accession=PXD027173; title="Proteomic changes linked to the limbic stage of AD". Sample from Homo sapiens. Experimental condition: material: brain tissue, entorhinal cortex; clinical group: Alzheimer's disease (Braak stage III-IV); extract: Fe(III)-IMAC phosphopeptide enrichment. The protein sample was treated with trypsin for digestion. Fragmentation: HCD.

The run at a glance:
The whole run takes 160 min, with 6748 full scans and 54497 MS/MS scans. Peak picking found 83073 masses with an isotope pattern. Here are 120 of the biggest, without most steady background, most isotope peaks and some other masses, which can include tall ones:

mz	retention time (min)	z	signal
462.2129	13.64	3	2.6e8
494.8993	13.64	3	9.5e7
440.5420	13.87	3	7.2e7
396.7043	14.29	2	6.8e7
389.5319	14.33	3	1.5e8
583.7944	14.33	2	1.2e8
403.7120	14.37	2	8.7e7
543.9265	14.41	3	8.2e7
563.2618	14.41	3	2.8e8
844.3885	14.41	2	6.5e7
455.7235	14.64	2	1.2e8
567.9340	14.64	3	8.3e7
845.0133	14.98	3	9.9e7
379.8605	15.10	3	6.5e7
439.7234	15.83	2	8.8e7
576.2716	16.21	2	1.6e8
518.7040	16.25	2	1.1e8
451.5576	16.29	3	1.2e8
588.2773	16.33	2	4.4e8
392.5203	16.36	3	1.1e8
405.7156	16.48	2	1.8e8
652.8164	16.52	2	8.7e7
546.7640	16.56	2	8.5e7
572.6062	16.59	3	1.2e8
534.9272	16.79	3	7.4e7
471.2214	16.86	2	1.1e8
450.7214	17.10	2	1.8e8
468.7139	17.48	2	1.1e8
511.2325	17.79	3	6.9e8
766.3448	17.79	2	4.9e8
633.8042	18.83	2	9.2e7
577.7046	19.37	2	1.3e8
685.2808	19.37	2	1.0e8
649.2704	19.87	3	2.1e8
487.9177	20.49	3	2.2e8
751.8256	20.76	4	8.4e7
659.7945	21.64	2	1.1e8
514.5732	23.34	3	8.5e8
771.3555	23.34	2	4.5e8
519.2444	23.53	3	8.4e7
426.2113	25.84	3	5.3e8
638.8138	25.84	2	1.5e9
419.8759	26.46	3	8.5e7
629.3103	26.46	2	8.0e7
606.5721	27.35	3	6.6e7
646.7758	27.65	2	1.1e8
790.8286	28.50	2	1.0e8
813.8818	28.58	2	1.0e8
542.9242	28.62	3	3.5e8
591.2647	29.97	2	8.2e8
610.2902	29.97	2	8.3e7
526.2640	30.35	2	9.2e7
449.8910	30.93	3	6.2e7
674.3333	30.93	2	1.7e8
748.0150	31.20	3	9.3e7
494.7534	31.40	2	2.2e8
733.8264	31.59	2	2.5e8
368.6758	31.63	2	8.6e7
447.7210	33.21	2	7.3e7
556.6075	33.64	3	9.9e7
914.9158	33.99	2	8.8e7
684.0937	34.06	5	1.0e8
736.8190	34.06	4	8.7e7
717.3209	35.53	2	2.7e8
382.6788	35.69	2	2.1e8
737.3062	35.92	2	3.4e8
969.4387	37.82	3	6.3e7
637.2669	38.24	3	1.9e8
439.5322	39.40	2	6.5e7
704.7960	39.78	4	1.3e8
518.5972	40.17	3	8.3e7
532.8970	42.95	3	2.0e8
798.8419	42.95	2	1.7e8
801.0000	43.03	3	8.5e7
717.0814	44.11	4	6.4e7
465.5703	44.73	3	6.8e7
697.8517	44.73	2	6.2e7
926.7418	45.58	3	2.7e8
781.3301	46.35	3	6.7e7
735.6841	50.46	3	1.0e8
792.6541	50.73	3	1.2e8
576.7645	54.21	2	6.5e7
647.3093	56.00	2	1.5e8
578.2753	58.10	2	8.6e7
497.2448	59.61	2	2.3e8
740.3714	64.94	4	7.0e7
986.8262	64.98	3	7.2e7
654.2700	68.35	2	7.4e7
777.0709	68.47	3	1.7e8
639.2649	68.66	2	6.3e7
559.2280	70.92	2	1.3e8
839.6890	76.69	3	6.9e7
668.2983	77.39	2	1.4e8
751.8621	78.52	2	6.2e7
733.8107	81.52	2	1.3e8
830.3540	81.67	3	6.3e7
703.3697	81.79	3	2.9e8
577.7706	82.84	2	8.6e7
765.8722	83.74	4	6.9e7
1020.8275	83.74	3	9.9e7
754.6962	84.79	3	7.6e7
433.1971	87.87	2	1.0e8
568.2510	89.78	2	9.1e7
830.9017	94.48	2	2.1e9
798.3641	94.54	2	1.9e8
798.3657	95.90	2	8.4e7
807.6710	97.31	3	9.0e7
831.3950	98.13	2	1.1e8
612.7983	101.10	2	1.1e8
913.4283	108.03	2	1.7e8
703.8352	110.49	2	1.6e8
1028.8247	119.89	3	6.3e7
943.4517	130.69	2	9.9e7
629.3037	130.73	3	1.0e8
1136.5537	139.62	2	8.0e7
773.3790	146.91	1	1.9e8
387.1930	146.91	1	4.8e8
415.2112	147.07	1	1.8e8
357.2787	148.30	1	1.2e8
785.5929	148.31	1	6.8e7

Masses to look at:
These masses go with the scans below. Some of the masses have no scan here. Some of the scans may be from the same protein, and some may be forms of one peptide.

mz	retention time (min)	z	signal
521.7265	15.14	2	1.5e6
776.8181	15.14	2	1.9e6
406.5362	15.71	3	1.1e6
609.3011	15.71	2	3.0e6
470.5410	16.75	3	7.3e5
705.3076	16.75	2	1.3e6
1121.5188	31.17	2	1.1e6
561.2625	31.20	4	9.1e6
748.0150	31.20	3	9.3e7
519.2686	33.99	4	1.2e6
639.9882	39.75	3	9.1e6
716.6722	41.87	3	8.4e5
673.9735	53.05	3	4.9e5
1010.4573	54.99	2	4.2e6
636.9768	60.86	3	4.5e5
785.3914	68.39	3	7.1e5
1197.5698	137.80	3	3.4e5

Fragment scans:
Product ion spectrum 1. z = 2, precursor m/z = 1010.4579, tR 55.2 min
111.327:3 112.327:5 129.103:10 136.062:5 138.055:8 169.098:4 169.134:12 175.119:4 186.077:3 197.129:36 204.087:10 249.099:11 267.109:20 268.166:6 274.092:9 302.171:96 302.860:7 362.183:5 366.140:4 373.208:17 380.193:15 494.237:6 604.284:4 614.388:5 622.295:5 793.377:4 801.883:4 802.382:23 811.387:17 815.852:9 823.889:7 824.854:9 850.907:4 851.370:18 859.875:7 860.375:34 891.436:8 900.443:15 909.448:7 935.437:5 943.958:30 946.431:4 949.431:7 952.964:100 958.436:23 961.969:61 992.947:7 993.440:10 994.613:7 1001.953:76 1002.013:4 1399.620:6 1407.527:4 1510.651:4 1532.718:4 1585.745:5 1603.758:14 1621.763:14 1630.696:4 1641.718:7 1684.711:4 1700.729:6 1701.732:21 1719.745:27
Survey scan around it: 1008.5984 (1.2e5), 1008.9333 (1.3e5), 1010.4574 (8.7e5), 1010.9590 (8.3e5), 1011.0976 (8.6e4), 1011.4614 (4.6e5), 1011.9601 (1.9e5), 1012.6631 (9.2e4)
Top hit: EHLNQGSSQET(+79.97)DKLAPVS
Posterior probability: 0.40
Alternative assignments: EHLNQGSS(+79.97)QETDKLAPVS 0.25; EHLNQGS(+79.97)SQETDKLAPVS 0.25
From: Secretogranin-2 (SCG2, P13521)
Peaks accounted for (top candidate): {"b2-H2O": 249.099, "b2": 267.109, "int(APV)": 268.166, "y3": 302.171, "b3-H2O": 362.183, "y4": 373.208, "b3": 380.193, "b4": 494.237, "b5-H2O": 604.284, "y6": 614.388, "b5": 622.295, "b15^2": 859.875, "b15-H2O": 1700.729}

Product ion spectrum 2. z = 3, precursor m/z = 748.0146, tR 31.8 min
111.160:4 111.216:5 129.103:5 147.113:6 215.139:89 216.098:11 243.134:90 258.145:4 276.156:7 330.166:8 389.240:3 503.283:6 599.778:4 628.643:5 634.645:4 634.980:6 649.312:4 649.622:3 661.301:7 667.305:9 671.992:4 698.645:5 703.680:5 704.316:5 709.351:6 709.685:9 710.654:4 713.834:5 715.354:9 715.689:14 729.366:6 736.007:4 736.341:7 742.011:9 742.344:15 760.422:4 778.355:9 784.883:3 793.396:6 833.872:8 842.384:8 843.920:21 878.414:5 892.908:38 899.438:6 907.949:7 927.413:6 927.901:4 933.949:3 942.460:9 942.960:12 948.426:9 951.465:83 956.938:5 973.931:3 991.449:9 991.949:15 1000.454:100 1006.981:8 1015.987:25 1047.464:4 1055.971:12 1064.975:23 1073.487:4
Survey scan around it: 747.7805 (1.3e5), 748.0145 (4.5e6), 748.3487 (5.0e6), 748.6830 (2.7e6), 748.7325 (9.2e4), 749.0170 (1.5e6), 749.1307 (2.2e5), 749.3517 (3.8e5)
Top hit: IESQTQEEVRDS(+79.97)KENIEK
Posterior probability: 0.99
From: Secretogranin-2 (SCG2, P13521)
Peaks accounted for: {"y1-H2O": 129.103, "y1": 147.113, "a2": 215.139, "int(SQ)": 216.098, "b2": 243.134, "y2-H2O": 258.145, "y2": 276.156, "b3": 330.166, "y3": 389.240, "y4": 503.283, "y9^2": 599.778, "y10^2": 649.312, "y16^3": 667.305, "y11^2": 713.834, "prec-H3PO4^3": 715.354, "prec-H3PO4^3 isotope": 715.689, "y12-H3PO4^2": 729.366, "prec-H2O^3": 742.011, "prec-NH3^3": 742.344, "y6": 760.422, "y12^2": 778.355, "y13-H3PO4^2": 793.396, "y13-NH3^2": 833.872, "y13^2": 842.384, "y14-H3PO4^2": 843.920, "b15-H3PO4^2": 878.414, "y14^2": 892.908, "y15-H3PO4^2": 907.949, "y7": 927.413, "y15-NH3^2": 948.426, "y16-H3PO4^2": 951.465, "y15^2": 956.938, "y16-H2O^2": 991.449, "y16-NH3^2": 991.949, "y16^2": 1000.454, "y17-H3PO4^2": 1015.987, "y17-H2O^2": 1055.971, "y17^2": 1064.975}

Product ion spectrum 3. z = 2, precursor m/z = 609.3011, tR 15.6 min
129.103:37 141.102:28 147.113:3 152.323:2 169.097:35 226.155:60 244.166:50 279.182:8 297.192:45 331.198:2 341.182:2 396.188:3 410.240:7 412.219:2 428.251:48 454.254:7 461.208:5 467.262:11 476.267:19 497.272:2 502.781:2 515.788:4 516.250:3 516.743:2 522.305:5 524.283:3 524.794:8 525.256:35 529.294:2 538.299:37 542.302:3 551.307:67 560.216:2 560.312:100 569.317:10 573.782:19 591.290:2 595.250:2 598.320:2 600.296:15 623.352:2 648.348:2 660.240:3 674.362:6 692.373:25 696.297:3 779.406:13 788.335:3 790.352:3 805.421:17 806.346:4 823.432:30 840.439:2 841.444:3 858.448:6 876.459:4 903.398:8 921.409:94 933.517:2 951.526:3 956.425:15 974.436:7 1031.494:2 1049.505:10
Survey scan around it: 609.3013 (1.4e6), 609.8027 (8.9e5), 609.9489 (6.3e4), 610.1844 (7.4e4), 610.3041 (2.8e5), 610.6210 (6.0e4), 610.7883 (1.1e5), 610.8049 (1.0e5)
Top hit: APKPQTS(+79.97)PSPK
Posterior probability: 0.99
From: Adenylyl cyclase-associated protein 1 (CAP1, Q01518)
Peaks accounted for: {"y1-H2O": 129.103, "a2": 141.102, "y1": 147.113, "b2": 169.097, "y2-H2O": 226.155, "y2": 244.166, "b3-H2O": 279.182, "b3": 297.192, "y3": 331.198, "y4-H2O": 410.240, "y8-H3PO4^2": 412.219, "y4": 428.251, "y8^2": 461.208, "y9-H3PO4^2": 476.267, "y5-H3PO4": 497.272, "y9-H2O^2": 516.250, "y9-NH3^2": 516.743, "b5": 522.305, "y10-H3PO4^2": 524.794, "y9^2": 525.256, "prec-H3PO4^2": 560.312, "y10^2": 573.782, "y5": 595.250, "y6-H3PO4": 598.320, "prec-H2O^2": 600.296, "b6": 623.352, "b7-H3PO4": 692.373, "y6": 696.297, "b7": 790.352, "y7-H2O": 806.346, "y8-H3PO4": 823.432, "b9-H3PO4": 876.459, "y8-H2O": 903.398, "y8": 921.409, "y9-H3PO4": 951.526, "b9-H2O": 956.425, "b9": 974.436, "y9-H2O": 1031.494, "y9": 1049.505}

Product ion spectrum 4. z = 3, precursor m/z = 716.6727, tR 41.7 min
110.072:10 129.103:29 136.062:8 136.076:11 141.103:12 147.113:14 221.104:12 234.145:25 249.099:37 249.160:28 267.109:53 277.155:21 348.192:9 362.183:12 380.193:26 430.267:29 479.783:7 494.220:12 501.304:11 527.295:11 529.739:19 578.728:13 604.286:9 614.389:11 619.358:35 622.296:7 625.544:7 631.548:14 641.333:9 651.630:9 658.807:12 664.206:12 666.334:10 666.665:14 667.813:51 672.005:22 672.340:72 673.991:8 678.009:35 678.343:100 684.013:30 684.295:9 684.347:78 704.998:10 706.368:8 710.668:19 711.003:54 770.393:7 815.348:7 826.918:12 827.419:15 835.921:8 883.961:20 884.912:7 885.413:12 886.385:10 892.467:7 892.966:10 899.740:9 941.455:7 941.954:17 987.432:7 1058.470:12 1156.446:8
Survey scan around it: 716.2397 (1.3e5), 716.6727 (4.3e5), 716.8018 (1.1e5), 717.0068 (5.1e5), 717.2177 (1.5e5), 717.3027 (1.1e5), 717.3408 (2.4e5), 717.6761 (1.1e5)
Top hit: EHLNQGS(+79.97)SQETDKLAPVSK
Posterior probability: 0.40
Alternative assignments: EHLNQGSS(+79.97)QETDKLAPVSK 0.40; EHLNQGSSQET(+79.97)DKLAPVSK 0.15
From: Secretogranin-2 (SCG2, P13521)
Peaks accounted for (top candidate): {"immonium H": 110.072, "y1-H2O": 129.103, "y1": 147.113, "y2": 234.145, "b2-H2O": 249.099, "b2": 267.109, "b3-H2O": 362.183, "b3": 380.193, "y4": 430.267, "y9^2": 479.783, "y5": 501.304, "b5-H2O": 604.286, "y6": 614.389, "b5": 622.296, "prec-H3PO4^3": 684.013, "prec-H2O^3": 710.668, "prec-NH3^3": 711.003, "b14-H2O^2": 815.348, "y16-H3PO4^2": 835.921, "y16^2": 884.912, "y16^2 isotope": 885.413, "y17-H3PO4^2": 892.467, "y17-H3PO4^2 isotope": 892.966, "y17^2": 941.455}

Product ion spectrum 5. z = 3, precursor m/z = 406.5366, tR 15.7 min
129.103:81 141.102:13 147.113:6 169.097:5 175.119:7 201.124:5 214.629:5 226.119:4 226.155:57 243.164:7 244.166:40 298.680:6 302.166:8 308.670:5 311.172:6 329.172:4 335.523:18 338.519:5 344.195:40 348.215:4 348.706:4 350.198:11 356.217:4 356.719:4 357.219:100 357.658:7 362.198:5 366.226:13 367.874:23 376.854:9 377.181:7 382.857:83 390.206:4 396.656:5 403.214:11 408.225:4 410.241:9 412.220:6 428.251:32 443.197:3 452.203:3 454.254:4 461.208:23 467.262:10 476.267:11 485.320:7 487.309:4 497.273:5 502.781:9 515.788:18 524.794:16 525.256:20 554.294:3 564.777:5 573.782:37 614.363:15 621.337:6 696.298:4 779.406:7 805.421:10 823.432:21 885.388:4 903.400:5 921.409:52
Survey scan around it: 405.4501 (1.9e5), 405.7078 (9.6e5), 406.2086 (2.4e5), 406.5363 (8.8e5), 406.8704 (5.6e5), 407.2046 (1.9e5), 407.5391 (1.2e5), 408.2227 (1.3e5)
Same neutral mass as scan 3, in a different charge state and at about the same time. Recurring here: scan 3's y1, y2, y4, y6, y8, y8^2, y9^2 and y10^2.
Top hit: APKPQTS(+79.97)PSPK
Posterior probability: 0.80
Alternative assignments: APKPQT(+79.97)SPSPK 0.20
From: Adenylyl cyclase-associated protein 1 (CAP1, Q01518)
Peaks accounted for (top candidate): {"y1-H2O": 129.103, "a2": 141.102, "y1": 147.113, "b2": 169.097, "y4^2": 214.629, "y2-H2O": 226.155, "y2": 244.166, "y10^3": 382.857, "y4-H2O": 410.241, "y8-H3PO4^2": 412.220, "y4": 428.251, "y8-H2O^2": 452.203, "y8^2": 461.208, "y9-H3PO4^2": 476.267, "y5-H3PO4": 497.273, "y10-H3PO4^2": 524.794, "y9^2": 525.256, "y10-H2O^2": 564.777, "y10^2": 573.782, "y6": 696.298, "y8-H3PO4": 823.432, "y8-H2O": 903.400, "y8": 921.409}

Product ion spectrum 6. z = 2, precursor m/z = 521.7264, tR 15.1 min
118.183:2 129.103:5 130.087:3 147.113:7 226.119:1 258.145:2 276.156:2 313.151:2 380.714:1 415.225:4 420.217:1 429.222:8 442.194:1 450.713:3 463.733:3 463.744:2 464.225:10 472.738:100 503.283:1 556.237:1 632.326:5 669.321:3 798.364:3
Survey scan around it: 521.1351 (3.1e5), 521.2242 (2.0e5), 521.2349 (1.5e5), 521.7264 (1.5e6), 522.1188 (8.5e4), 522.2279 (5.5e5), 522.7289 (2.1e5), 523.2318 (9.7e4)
Relative to scan 2, this peptide measures about 1199.58 Da lighter. Shared peaks include scan 2's y1, y2 and y4.
Top hit: DS(+79.97)KENIEK
Posterior probability: 0.99
From: Secretogranin-2 (SCG2, P13521)
Peaks accounted for: {"y1-H2O": 129.103, "y1-NH3": 130.087, "y1": 147.113, "y2-H2O": 258.145, "y2": 276.156, "b3-H3PO4": 313.151, "y6^2": 380.714, "y7-H3PO4^2": 415.225, "b4-H3PO4": 442.194, "prec-H3PO4^2": 472.738, "y4": 503.283, "b5-H3PO4": 556.237, "y5": 632.326, "b6-H3PO4": 669.321, "b7-H3PO4": 798.364}

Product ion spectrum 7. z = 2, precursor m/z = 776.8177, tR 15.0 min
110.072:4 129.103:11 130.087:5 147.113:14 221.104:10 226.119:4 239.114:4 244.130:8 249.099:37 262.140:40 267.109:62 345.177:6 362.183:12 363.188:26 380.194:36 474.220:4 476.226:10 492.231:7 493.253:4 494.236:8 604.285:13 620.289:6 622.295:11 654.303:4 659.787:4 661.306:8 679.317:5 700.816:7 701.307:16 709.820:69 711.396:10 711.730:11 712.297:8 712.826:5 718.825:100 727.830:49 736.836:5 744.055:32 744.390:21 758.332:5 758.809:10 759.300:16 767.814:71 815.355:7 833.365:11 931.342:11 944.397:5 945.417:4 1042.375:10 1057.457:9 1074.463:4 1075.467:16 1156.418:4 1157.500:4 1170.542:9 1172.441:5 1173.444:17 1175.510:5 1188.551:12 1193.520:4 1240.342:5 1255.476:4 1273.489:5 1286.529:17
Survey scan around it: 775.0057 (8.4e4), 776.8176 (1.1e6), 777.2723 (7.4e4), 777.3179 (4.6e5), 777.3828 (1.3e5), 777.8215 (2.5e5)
Top hit: EHLNQGS(+79.97)SQETDK
Posterior probability: 0.65
Alternative assignments: EHLNQGSS(+79.97)QETDK 0.35
From: Secretogranin-2 (SCG2, P13521)
Peaks accounted for (top candidate): {"immonium H": 110.072, "y1-H2O": 129.103, "y1-NH3": 130.087, "y1": 147.113, "a2": 239.114, "y2-H2O": 244.130, "b2-H2O": 249.099, "y2": 262.140, "b2": 267.109, "y3-H2O": 345.177, "b3-H2O": 362.183, "y3": 363.188, "b3": 380.194, "y4-H2O": 474.220, "b4-H2O": 476.226, "y4": 492.231, "int(HLNQ)": 493.253, "b4": 494.236, "b5-H2O": 604.285, "y5": 620.289, "b5": 622.295, "b6-H2O": 661.306, "b6": 679.317, "y12^2": 712.297, "prec-H3PO4^2": 727.830, "prec-H2O^2": 767.814, "y8-H3PO4": 833.365, "y8": 931.342, "y9-NH3": 1042.375, "y10-H3PO4": 1075.467, "y10-NH3": 1156.418, "b10-H2O": 1172.441, "y10": 1173.444, "y11-H3PO4": 1188.551, "b11-H3PO4": 1193.520, "b11-H2O": 1273.489, "y11": 1286.529}

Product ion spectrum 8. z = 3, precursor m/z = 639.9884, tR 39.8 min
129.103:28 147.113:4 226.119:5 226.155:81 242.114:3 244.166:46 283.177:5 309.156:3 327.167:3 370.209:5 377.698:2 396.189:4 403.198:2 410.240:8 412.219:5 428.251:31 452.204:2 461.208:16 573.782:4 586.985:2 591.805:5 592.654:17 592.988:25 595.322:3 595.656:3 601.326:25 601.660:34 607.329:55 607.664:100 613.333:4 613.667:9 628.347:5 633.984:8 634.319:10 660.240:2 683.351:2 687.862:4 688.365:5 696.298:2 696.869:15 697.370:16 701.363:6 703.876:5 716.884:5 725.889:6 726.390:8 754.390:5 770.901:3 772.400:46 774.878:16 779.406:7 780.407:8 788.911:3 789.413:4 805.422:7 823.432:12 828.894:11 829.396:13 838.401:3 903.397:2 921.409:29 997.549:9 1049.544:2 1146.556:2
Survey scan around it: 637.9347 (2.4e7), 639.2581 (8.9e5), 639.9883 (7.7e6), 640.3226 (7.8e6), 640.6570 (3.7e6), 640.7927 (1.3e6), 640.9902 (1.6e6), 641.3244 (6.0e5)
Compared with scan 3, this peptide measures about 700.36 Da heavier. Recurring here: that scan's y1, y2, y4, y6, y8, y8^2 and y10^2. Shifted by that mass: that scan's b3 to 997.549 (b10 here).
Top hit: SGPKPFSAPKPQTS(+79.97)PSPK
Posterior probability: 0.90
Alternative assignments: SGPKPFSAPKPQT(+79.97)SPSPK 0.10
From: Adenylyl cyclase-associated protein 1 (CAP1, Q01518)
Peaks accounted for (top candidate): {"y1-H2O": 129.103, "y1": 147.113, "int(PQ)": 226.119, "y2-H2O": 226.155, "b3": 242.114, "y2": 244.166, "int(GPK)": 283.177, "int(PQT-H2O)": 309.156, "int(PQT)": 327.167, "b4": 370.209, "b8-H2O^2": 377.698, "int(PFSA)": 403.198, "y4-H2O": 410.240, "y8-H3PO4^2": 412.219, "y4": 428.251, "y8-H2O^2": 452.204, "y8^2": 461.208, "y10^2": 573.782, "prec-H3PO4^3": 607.329, "prec-H3PO4^3 isotope": 607.664, "int(PKPFSA)": 628.347, "prec-H2O^3": 633.984, "prec-NH3^3": 634.319, "b7-H2O": 683.351, "y6": 696.298, "b14-H3PO4^2": 696.869, "b14-H3PO4^2 isotope": 697.370, "b7": 701.363, "y14-H3PO4^2": 725.889, "y14-H3PO4^2 isotope": 726.390, "b8-H2O": 754.390, "b8": 772.400, "y14^2": 774.878, "b16-H3PO4^2": 788.911, "b16-H3PO4^2 isotope": 789.413, "y8-H3PO4": 823.432, "b16-H2O^2": 828.894, "b16-H2O^2 isotope": 829.396, "y8-H2O": 903.397, "y8": 921.409, "b10": 997.549, "y10": 1146.556}

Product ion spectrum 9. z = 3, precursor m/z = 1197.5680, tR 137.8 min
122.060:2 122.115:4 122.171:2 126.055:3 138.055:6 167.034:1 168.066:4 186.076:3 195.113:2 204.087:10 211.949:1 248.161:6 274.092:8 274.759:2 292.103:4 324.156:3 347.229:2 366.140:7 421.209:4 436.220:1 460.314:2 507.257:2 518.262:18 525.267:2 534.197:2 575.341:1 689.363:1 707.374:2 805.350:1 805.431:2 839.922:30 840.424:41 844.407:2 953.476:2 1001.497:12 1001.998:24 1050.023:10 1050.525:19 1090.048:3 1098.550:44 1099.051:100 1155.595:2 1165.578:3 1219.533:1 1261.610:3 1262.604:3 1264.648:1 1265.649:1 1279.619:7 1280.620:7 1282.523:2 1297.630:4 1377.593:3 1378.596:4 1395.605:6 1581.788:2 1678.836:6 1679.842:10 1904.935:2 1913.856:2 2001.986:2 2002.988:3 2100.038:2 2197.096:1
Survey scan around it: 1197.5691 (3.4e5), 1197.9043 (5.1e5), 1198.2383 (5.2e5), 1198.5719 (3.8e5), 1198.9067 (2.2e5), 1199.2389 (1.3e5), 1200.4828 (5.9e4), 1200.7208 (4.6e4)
Top hit: TS(+79.97)PSVASLSENELPPPPEPPGYVC(+57.02)SLTEDLVTK
Posterior probability: 0.65
Alternative assignments: T(+79.97)SPSVASLSENELPPPPEPPGYVC(+57.02)SLTEDLVTK 0.15; TSPS(+79.97)VASLSENELPPPPEPPGYVC(+57.02)SLTEDLVTK 0.10
From: Alpha-tocopherol transfer protein-like (TTPAL, Q9BTX7)
Peaks accounted for (top candidate): {"y2": 248.161, "int(PPE)": 324.156, "y3": 347.229, "int(PPPE)": 421.209, "y4": 460.314, "int(PPPPE)": 518.262, "b6-H3PO4": 525.267, "b5-H2O": 534.197, "y5": 575.341, "b8-H2O": 805.350, "y7": 805.431, "y15^2": 839.922, "y15^2 isotope": 840.424, "y18^2": 1001.497, "y18^2 isotope": 1001.998, "y19^2": 1050.023, "y19^2 isotope": 1050.525, "y20^2": 1098.550, "y20^2 isotope": 1099.051, "y10": 1165.578, "y11": 1264.648, "y11 isotope": 1265.649, "b12": 1282.523, "b13-H3PO4": 1297.630, "b13-H2O": 1377.593, "b13-H2O isotope": 1378.596, "b13": 1395.605, "y14": 1581.788, "y15": 1678.836, "y15 isotope": 1679.842, "y17": 1904.935, "y18": 2001.986, "y18 isotope": 2002.988}

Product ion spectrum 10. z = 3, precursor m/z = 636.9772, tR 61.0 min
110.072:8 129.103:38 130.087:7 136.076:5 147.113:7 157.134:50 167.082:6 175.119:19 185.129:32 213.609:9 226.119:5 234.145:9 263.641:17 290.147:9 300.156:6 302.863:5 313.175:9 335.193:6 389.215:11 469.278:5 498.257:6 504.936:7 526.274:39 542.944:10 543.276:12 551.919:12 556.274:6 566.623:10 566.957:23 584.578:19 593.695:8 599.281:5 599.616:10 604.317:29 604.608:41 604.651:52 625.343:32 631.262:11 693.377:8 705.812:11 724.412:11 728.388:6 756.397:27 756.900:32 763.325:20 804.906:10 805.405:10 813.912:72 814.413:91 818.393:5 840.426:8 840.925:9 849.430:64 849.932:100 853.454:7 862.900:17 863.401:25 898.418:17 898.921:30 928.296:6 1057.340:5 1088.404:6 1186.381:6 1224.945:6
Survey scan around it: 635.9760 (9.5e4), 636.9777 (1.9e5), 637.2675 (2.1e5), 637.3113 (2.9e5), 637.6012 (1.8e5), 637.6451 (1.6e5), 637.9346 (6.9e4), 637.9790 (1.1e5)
Top hit: IADGS(+79.97)VKREDIFYTSK
Posterior probability: 0.99
From: Aldo-keto reductase family 1 member C1 (AKR1C1, Q04828) (or a close relative)
Peaks accounted for: {"y1-H2O": 129.103, "y1-NH3": 130.087, "immonium Y": 136.076, "y1": 147.113, "a2": 157.134, "b2": 185.129, "y2": 234.145, "b3": 300.156, "y3": 335.193, "y4": 498.257, "y15^3": 599.281, "y15^3 isotope": 599.616, "prec-H3PO4^3": 604.317, "prec-H3PO4^3 isotope": 604.651, "y11^2": 693.377, "y13-H3PO4^2": 756.397, "y13-H3PO4^2 isotope": 756.900, "y14-H3PO4^2": 813.912, "y14-H3PO4^2 isotope": 814.413, "y15-H3PO4^2": 849.430, "y15-H3PO4^2 isotope": 849.932, "y14^2": 862.900, "y14^2 isotope": 863.401, "y15^2": 898.418, "y15^2 isotope": 898.921}

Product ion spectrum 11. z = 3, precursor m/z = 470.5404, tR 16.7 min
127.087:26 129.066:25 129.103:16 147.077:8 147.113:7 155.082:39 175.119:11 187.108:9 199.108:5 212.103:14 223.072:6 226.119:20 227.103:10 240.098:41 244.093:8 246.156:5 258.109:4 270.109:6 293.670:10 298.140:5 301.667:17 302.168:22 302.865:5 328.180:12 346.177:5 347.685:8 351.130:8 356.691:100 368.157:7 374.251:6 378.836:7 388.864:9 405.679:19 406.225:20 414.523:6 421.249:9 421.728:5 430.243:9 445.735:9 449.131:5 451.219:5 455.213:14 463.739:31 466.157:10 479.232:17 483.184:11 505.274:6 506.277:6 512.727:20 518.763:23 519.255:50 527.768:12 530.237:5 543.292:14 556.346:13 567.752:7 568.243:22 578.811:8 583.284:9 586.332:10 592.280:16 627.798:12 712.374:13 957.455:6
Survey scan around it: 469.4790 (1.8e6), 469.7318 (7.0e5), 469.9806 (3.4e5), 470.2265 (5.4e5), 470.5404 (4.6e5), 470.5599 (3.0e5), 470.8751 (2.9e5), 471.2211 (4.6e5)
Top hit: EQQDVGS(+79.97)PDKAR
Posterior probability: 0.99
From: Serine/threonine-protein kinase WNK2 (WNK2, Q9Y3S1)
Peaks accounted for: {"y1": 175.119, "b2-H2O": 240.098, "int(QD)": 244.093, "y2": 246.156, "b2": 258.109, "y5^2": 293.670, "y6-H3PO4^2": 328.180, "y7-H3PO4^2": 356.691, "b3-H2O": 368.157, "y3": 374.251, "y7^2": 405.679, "y8-H3PO4^2": 406.225, "y8^2": 455.213, "y9-H3PO4^2": 463.739, "b4-H2O": 483.184, "y9^2": 512.727, "y10-H3PO4^2": 527.768, "y10-H2O^2": 567.752, "y10-NH3^2": 568.243, "y5": 586.332, "y7-H3PO4": 712.374}

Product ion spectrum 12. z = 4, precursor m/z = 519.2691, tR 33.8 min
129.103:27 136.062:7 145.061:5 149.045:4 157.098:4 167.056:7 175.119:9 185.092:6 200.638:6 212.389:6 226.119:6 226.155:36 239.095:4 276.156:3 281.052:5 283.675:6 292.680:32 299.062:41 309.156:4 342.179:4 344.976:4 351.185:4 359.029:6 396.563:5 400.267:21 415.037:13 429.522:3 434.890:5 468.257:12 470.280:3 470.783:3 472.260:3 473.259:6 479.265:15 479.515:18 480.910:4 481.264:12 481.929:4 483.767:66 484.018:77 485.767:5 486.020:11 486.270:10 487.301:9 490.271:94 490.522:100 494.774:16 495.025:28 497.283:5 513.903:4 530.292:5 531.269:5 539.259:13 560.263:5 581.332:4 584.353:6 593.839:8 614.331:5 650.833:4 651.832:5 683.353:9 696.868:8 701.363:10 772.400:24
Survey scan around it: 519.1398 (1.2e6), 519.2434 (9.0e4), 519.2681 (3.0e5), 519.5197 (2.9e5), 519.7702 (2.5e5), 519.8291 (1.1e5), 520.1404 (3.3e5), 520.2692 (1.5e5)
Against scan 8, the neutral mass is about 156.10 Da heavier. The peaks in common include scan 8's b7 and b8. Moved by the same mass, divided by the ion's charge: that scan's y2 to 400.267 (y3 here), y4 to 584.353 (y5 here), y8^2 to 539.259 (y9^2 here), y10^2 to 651.832 (y11^2 here).
Top hit: SGPKPFSAPKPQTS(+79.97)PSPKR
Posterior probability: 0.75
Alternative assignments: SGPKPFSAPKPQT(+79.97)SPSPKR 0.20
From: Adenylyl cyclase-associated protein 1 (CAP1, Q01518)
Peaks accounted for (top candidate): {"b2": 145.061, "y1": 175.119, "y3^2": 200.638, "y5-H2O^2": 283.675, "y5^2": 292.680, "b7-H2O^2": 342.179, "b7^2": 351.185, "y3": 400.267, "y11^3": 434.890, "int(PKPF)": 470.280, "y4": 487.301, "b10-H2O^2": 490.271, "prec-H3PO4^4": 494.774, "prec-H3PO4^4 isotope": 495.025, "y9^2": 539.259, "y5": 584.353, "b6": 614.331, "y11^2": 651.832, "b7-H2O": 683.353, "b14-H3PO4^2": 696.868, "b7": 701.363, "b8": 772.400}

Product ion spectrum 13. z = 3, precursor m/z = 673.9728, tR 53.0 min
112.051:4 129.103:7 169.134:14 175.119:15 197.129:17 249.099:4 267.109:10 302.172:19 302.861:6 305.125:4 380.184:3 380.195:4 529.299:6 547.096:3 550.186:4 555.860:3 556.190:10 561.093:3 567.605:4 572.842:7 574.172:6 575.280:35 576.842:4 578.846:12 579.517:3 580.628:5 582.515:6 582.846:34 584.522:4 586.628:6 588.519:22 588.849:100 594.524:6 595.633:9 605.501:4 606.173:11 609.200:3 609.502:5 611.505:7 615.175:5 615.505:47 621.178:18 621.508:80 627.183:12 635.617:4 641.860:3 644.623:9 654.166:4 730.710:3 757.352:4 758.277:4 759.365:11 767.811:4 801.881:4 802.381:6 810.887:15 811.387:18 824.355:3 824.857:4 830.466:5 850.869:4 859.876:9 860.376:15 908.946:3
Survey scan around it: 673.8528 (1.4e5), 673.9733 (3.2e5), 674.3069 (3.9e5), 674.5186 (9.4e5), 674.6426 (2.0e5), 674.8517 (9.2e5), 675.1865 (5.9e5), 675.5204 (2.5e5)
Top hit: EHLNQGSS(+79.97)QETDKLAPVS
Posterior probability: 0.45
Alternative assignments: EHLNQGS(+79.97)SQETDKLAPVS 0.40; another sequence or form 0.15
From: Secretogranin-2 (SCG2, P13521)
Peaks accounted for (top candidate): {"b2-H2O": 249.099, "b2": 267.109, "y3": 302.172, "b3": 380.195, "b13^2": 767.811, "b15-H3PO4^2": 810.887, "b15-H3PO4^2 isotope": 811.387, "b14^2": 824.355, "b14^2 isotope": 824.857, "y8": 830.466, "b15-H2O^2": 850.869, "b15^2": 859.876, "b15^2 isotope": 860.376, "b17-H3PO4^2": 908.946}

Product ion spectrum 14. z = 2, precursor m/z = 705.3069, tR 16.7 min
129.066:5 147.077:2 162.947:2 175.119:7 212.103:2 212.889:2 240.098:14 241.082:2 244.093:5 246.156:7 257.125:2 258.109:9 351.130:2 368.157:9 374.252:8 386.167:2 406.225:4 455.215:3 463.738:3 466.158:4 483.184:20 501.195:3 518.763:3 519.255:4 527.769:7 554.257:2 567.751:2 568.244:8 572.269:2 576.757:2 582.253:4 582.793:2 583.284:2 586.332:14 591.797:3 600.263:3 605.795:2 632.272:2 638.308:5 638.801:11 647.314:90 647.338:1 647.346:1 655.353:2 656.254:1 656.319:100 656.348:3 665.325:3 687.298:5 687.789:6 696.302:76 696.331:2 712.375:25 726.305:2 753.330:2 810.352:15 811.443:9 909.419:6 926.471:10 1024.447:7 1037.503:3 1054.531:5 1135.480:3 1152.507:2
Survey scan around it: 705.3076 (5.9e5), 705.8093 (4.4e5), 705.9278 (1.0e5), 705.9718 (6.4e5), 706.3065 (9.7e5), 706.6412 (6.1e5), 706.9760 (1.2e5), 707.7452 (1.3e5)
Same neutral mass as scan 11, at another charge and at about the same time. The peaks in common include that scan's b2, y1, y2, y3, y5 and y8^2.
Top hit: EQQDVGS(+79.97)PDKAR
Posterior probability: 0.99
From: Serine/threonine-protein kinase WNK2 (WNK2, Q9Y3S1)
Peaks accounted for: {"y1": 175.119, "b2-H2O": 240.098, "b2-NH3": 241.082, "int(QD)": 244.093, "y2": 246.156, "int(QQ)": 257.125, "b2": 258.109, "b3-H2O": 368.157, "y3": 374.252, "b3": 386.167, "y8-H3PO4^2": 406.225, "y8^2": 455.215, "y9-H3PO4^2": 463.738, "b4-H2O": 483.184, "b4": 501.195, "y10-H3PO4^2": 527.769, "y10-H2O^2": 567.751, "y10-NH3^2": 568.244, "a5": 572.269, "y10^2": 576.757, "b5-H2O": 582.253, "y5": 586.332, "y11-H3PO4^2": 591.797, "b5": 600.263, "y11-NH3^2": 632.272, "y6-H3PO4": 655.353, "prec-H3PO4^2": 656.319, "prec-H2O^2": 696.302, "y7-H3PO4": 712.375, "b7-H3PO4": 726.305, "y6": 753.330, "y7": 810.352, "y8-H3PO4": 811.443, "y8": 909.419, "y9-H3PO4": 926.471, "y9": 1024.447, "y10-H3PO4": 1054.531, "y10-NH3": 1135.480, "y10": 1152.507}

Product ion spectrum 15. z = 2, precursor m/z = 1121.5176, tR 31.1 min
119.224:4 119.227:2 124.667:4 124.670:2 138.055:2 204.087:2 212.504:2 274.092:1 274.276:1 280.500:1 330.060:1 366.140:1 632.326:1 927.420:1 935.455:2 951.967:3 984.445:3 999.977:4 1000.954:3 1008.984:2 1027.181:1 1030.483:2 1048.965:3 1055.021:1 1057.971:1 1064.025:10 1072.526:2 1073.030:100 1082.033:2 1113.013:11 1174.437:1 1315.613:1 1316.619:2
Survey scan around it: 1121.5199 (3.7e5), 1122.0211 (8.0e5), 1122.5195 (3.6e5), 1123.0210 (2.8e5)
Top hit: IESQTQEEVRDS(+79.97)KENIEK
Posterior probability: 0.60
Alternative assignments: another sequence or form 0.40
From: Secretogranin-2 (SCG2, P13521), if the peptide is right
Peaks accounted for: {"y5": 632.326, "y7": 927.420, "prec-H3PO4^2": 1072.526, "prec-NH3^2": 1113.013, "b11": 1315.613, "b11 isotope": 1316.619}

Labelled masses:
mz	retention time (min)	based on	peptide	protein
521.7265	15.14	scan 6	DS(+79.97)KENIEK	SCG2
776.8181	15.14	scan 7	EHLNQGS(+79.97)SQETDK (site uncertain)	SCG2
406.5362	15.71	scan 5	APKPQTS(+79.97)PSPK (site uncertain)	CAP1
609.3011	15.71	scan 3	APKPQTS(+79.97)PSPK	CAP1
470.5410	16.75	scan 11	EQQDVGS(+79.97)PDKAR	WNK2
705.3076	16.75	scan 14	EQQDVGS(+79.97)PDKAR	WNK2
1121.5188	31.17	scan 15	IESQTQEEVRDS(+79.97)KENIEK (uncertain)	SCG2, if the peptide is right
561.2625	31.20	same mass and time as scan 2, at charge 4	IESQTQEEVRDS(+79.97)KENIEK	SCG2
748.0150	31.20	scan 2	IESQTQEEVRDS(+79.97)KENIEK	SCG2
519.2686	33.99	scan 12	SGPKPFSAPKPQTS(+79.97)PSPKR (site uncertain)	CAP1
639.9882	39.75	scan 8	SGPKPFSAPKPQTS(+79.97)PSPK (site uncertain)	CAP1
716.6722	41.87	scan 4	EHLNQGS(+79.97)SQETDKLAPVSK (site uncertain)	SCG2
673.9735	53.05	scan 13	EHLNQGSS(+79.97)QETDKLAPVS (site uncertain)	SCG2
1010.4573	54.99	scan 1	EHLNQGSSQET(+79.97)DKLAPVS (site uncertain)	SCG2
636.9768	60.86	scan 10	IADGS(+79.97)VKREDIFYTSK	AKR1C1 (or a close relative)
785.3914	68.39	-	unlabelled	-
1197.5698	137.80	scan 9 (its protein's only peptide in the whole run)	TS(+79.97)PSVASLSENELPPPPEPPGYVC(+57.02)SLTEDLVTK (site uncertain)	TTPAL (rests on one peptide)

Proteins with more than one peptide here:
- Scans 1, 2, 4, 6, 7 and 13: 5 peptides of Secretogranin-2 (SCG2, P13521). These scans cover residues 257-274 and 549-567 of its 617 residues. Scan 15 may belong here too.
- Scans 3, 5, 8 and 12: 3 peptides of Adenylyl cyclase-associated protein 1 (CAP1, Q01518). These scans cover residues 295-313 of its 475 residues.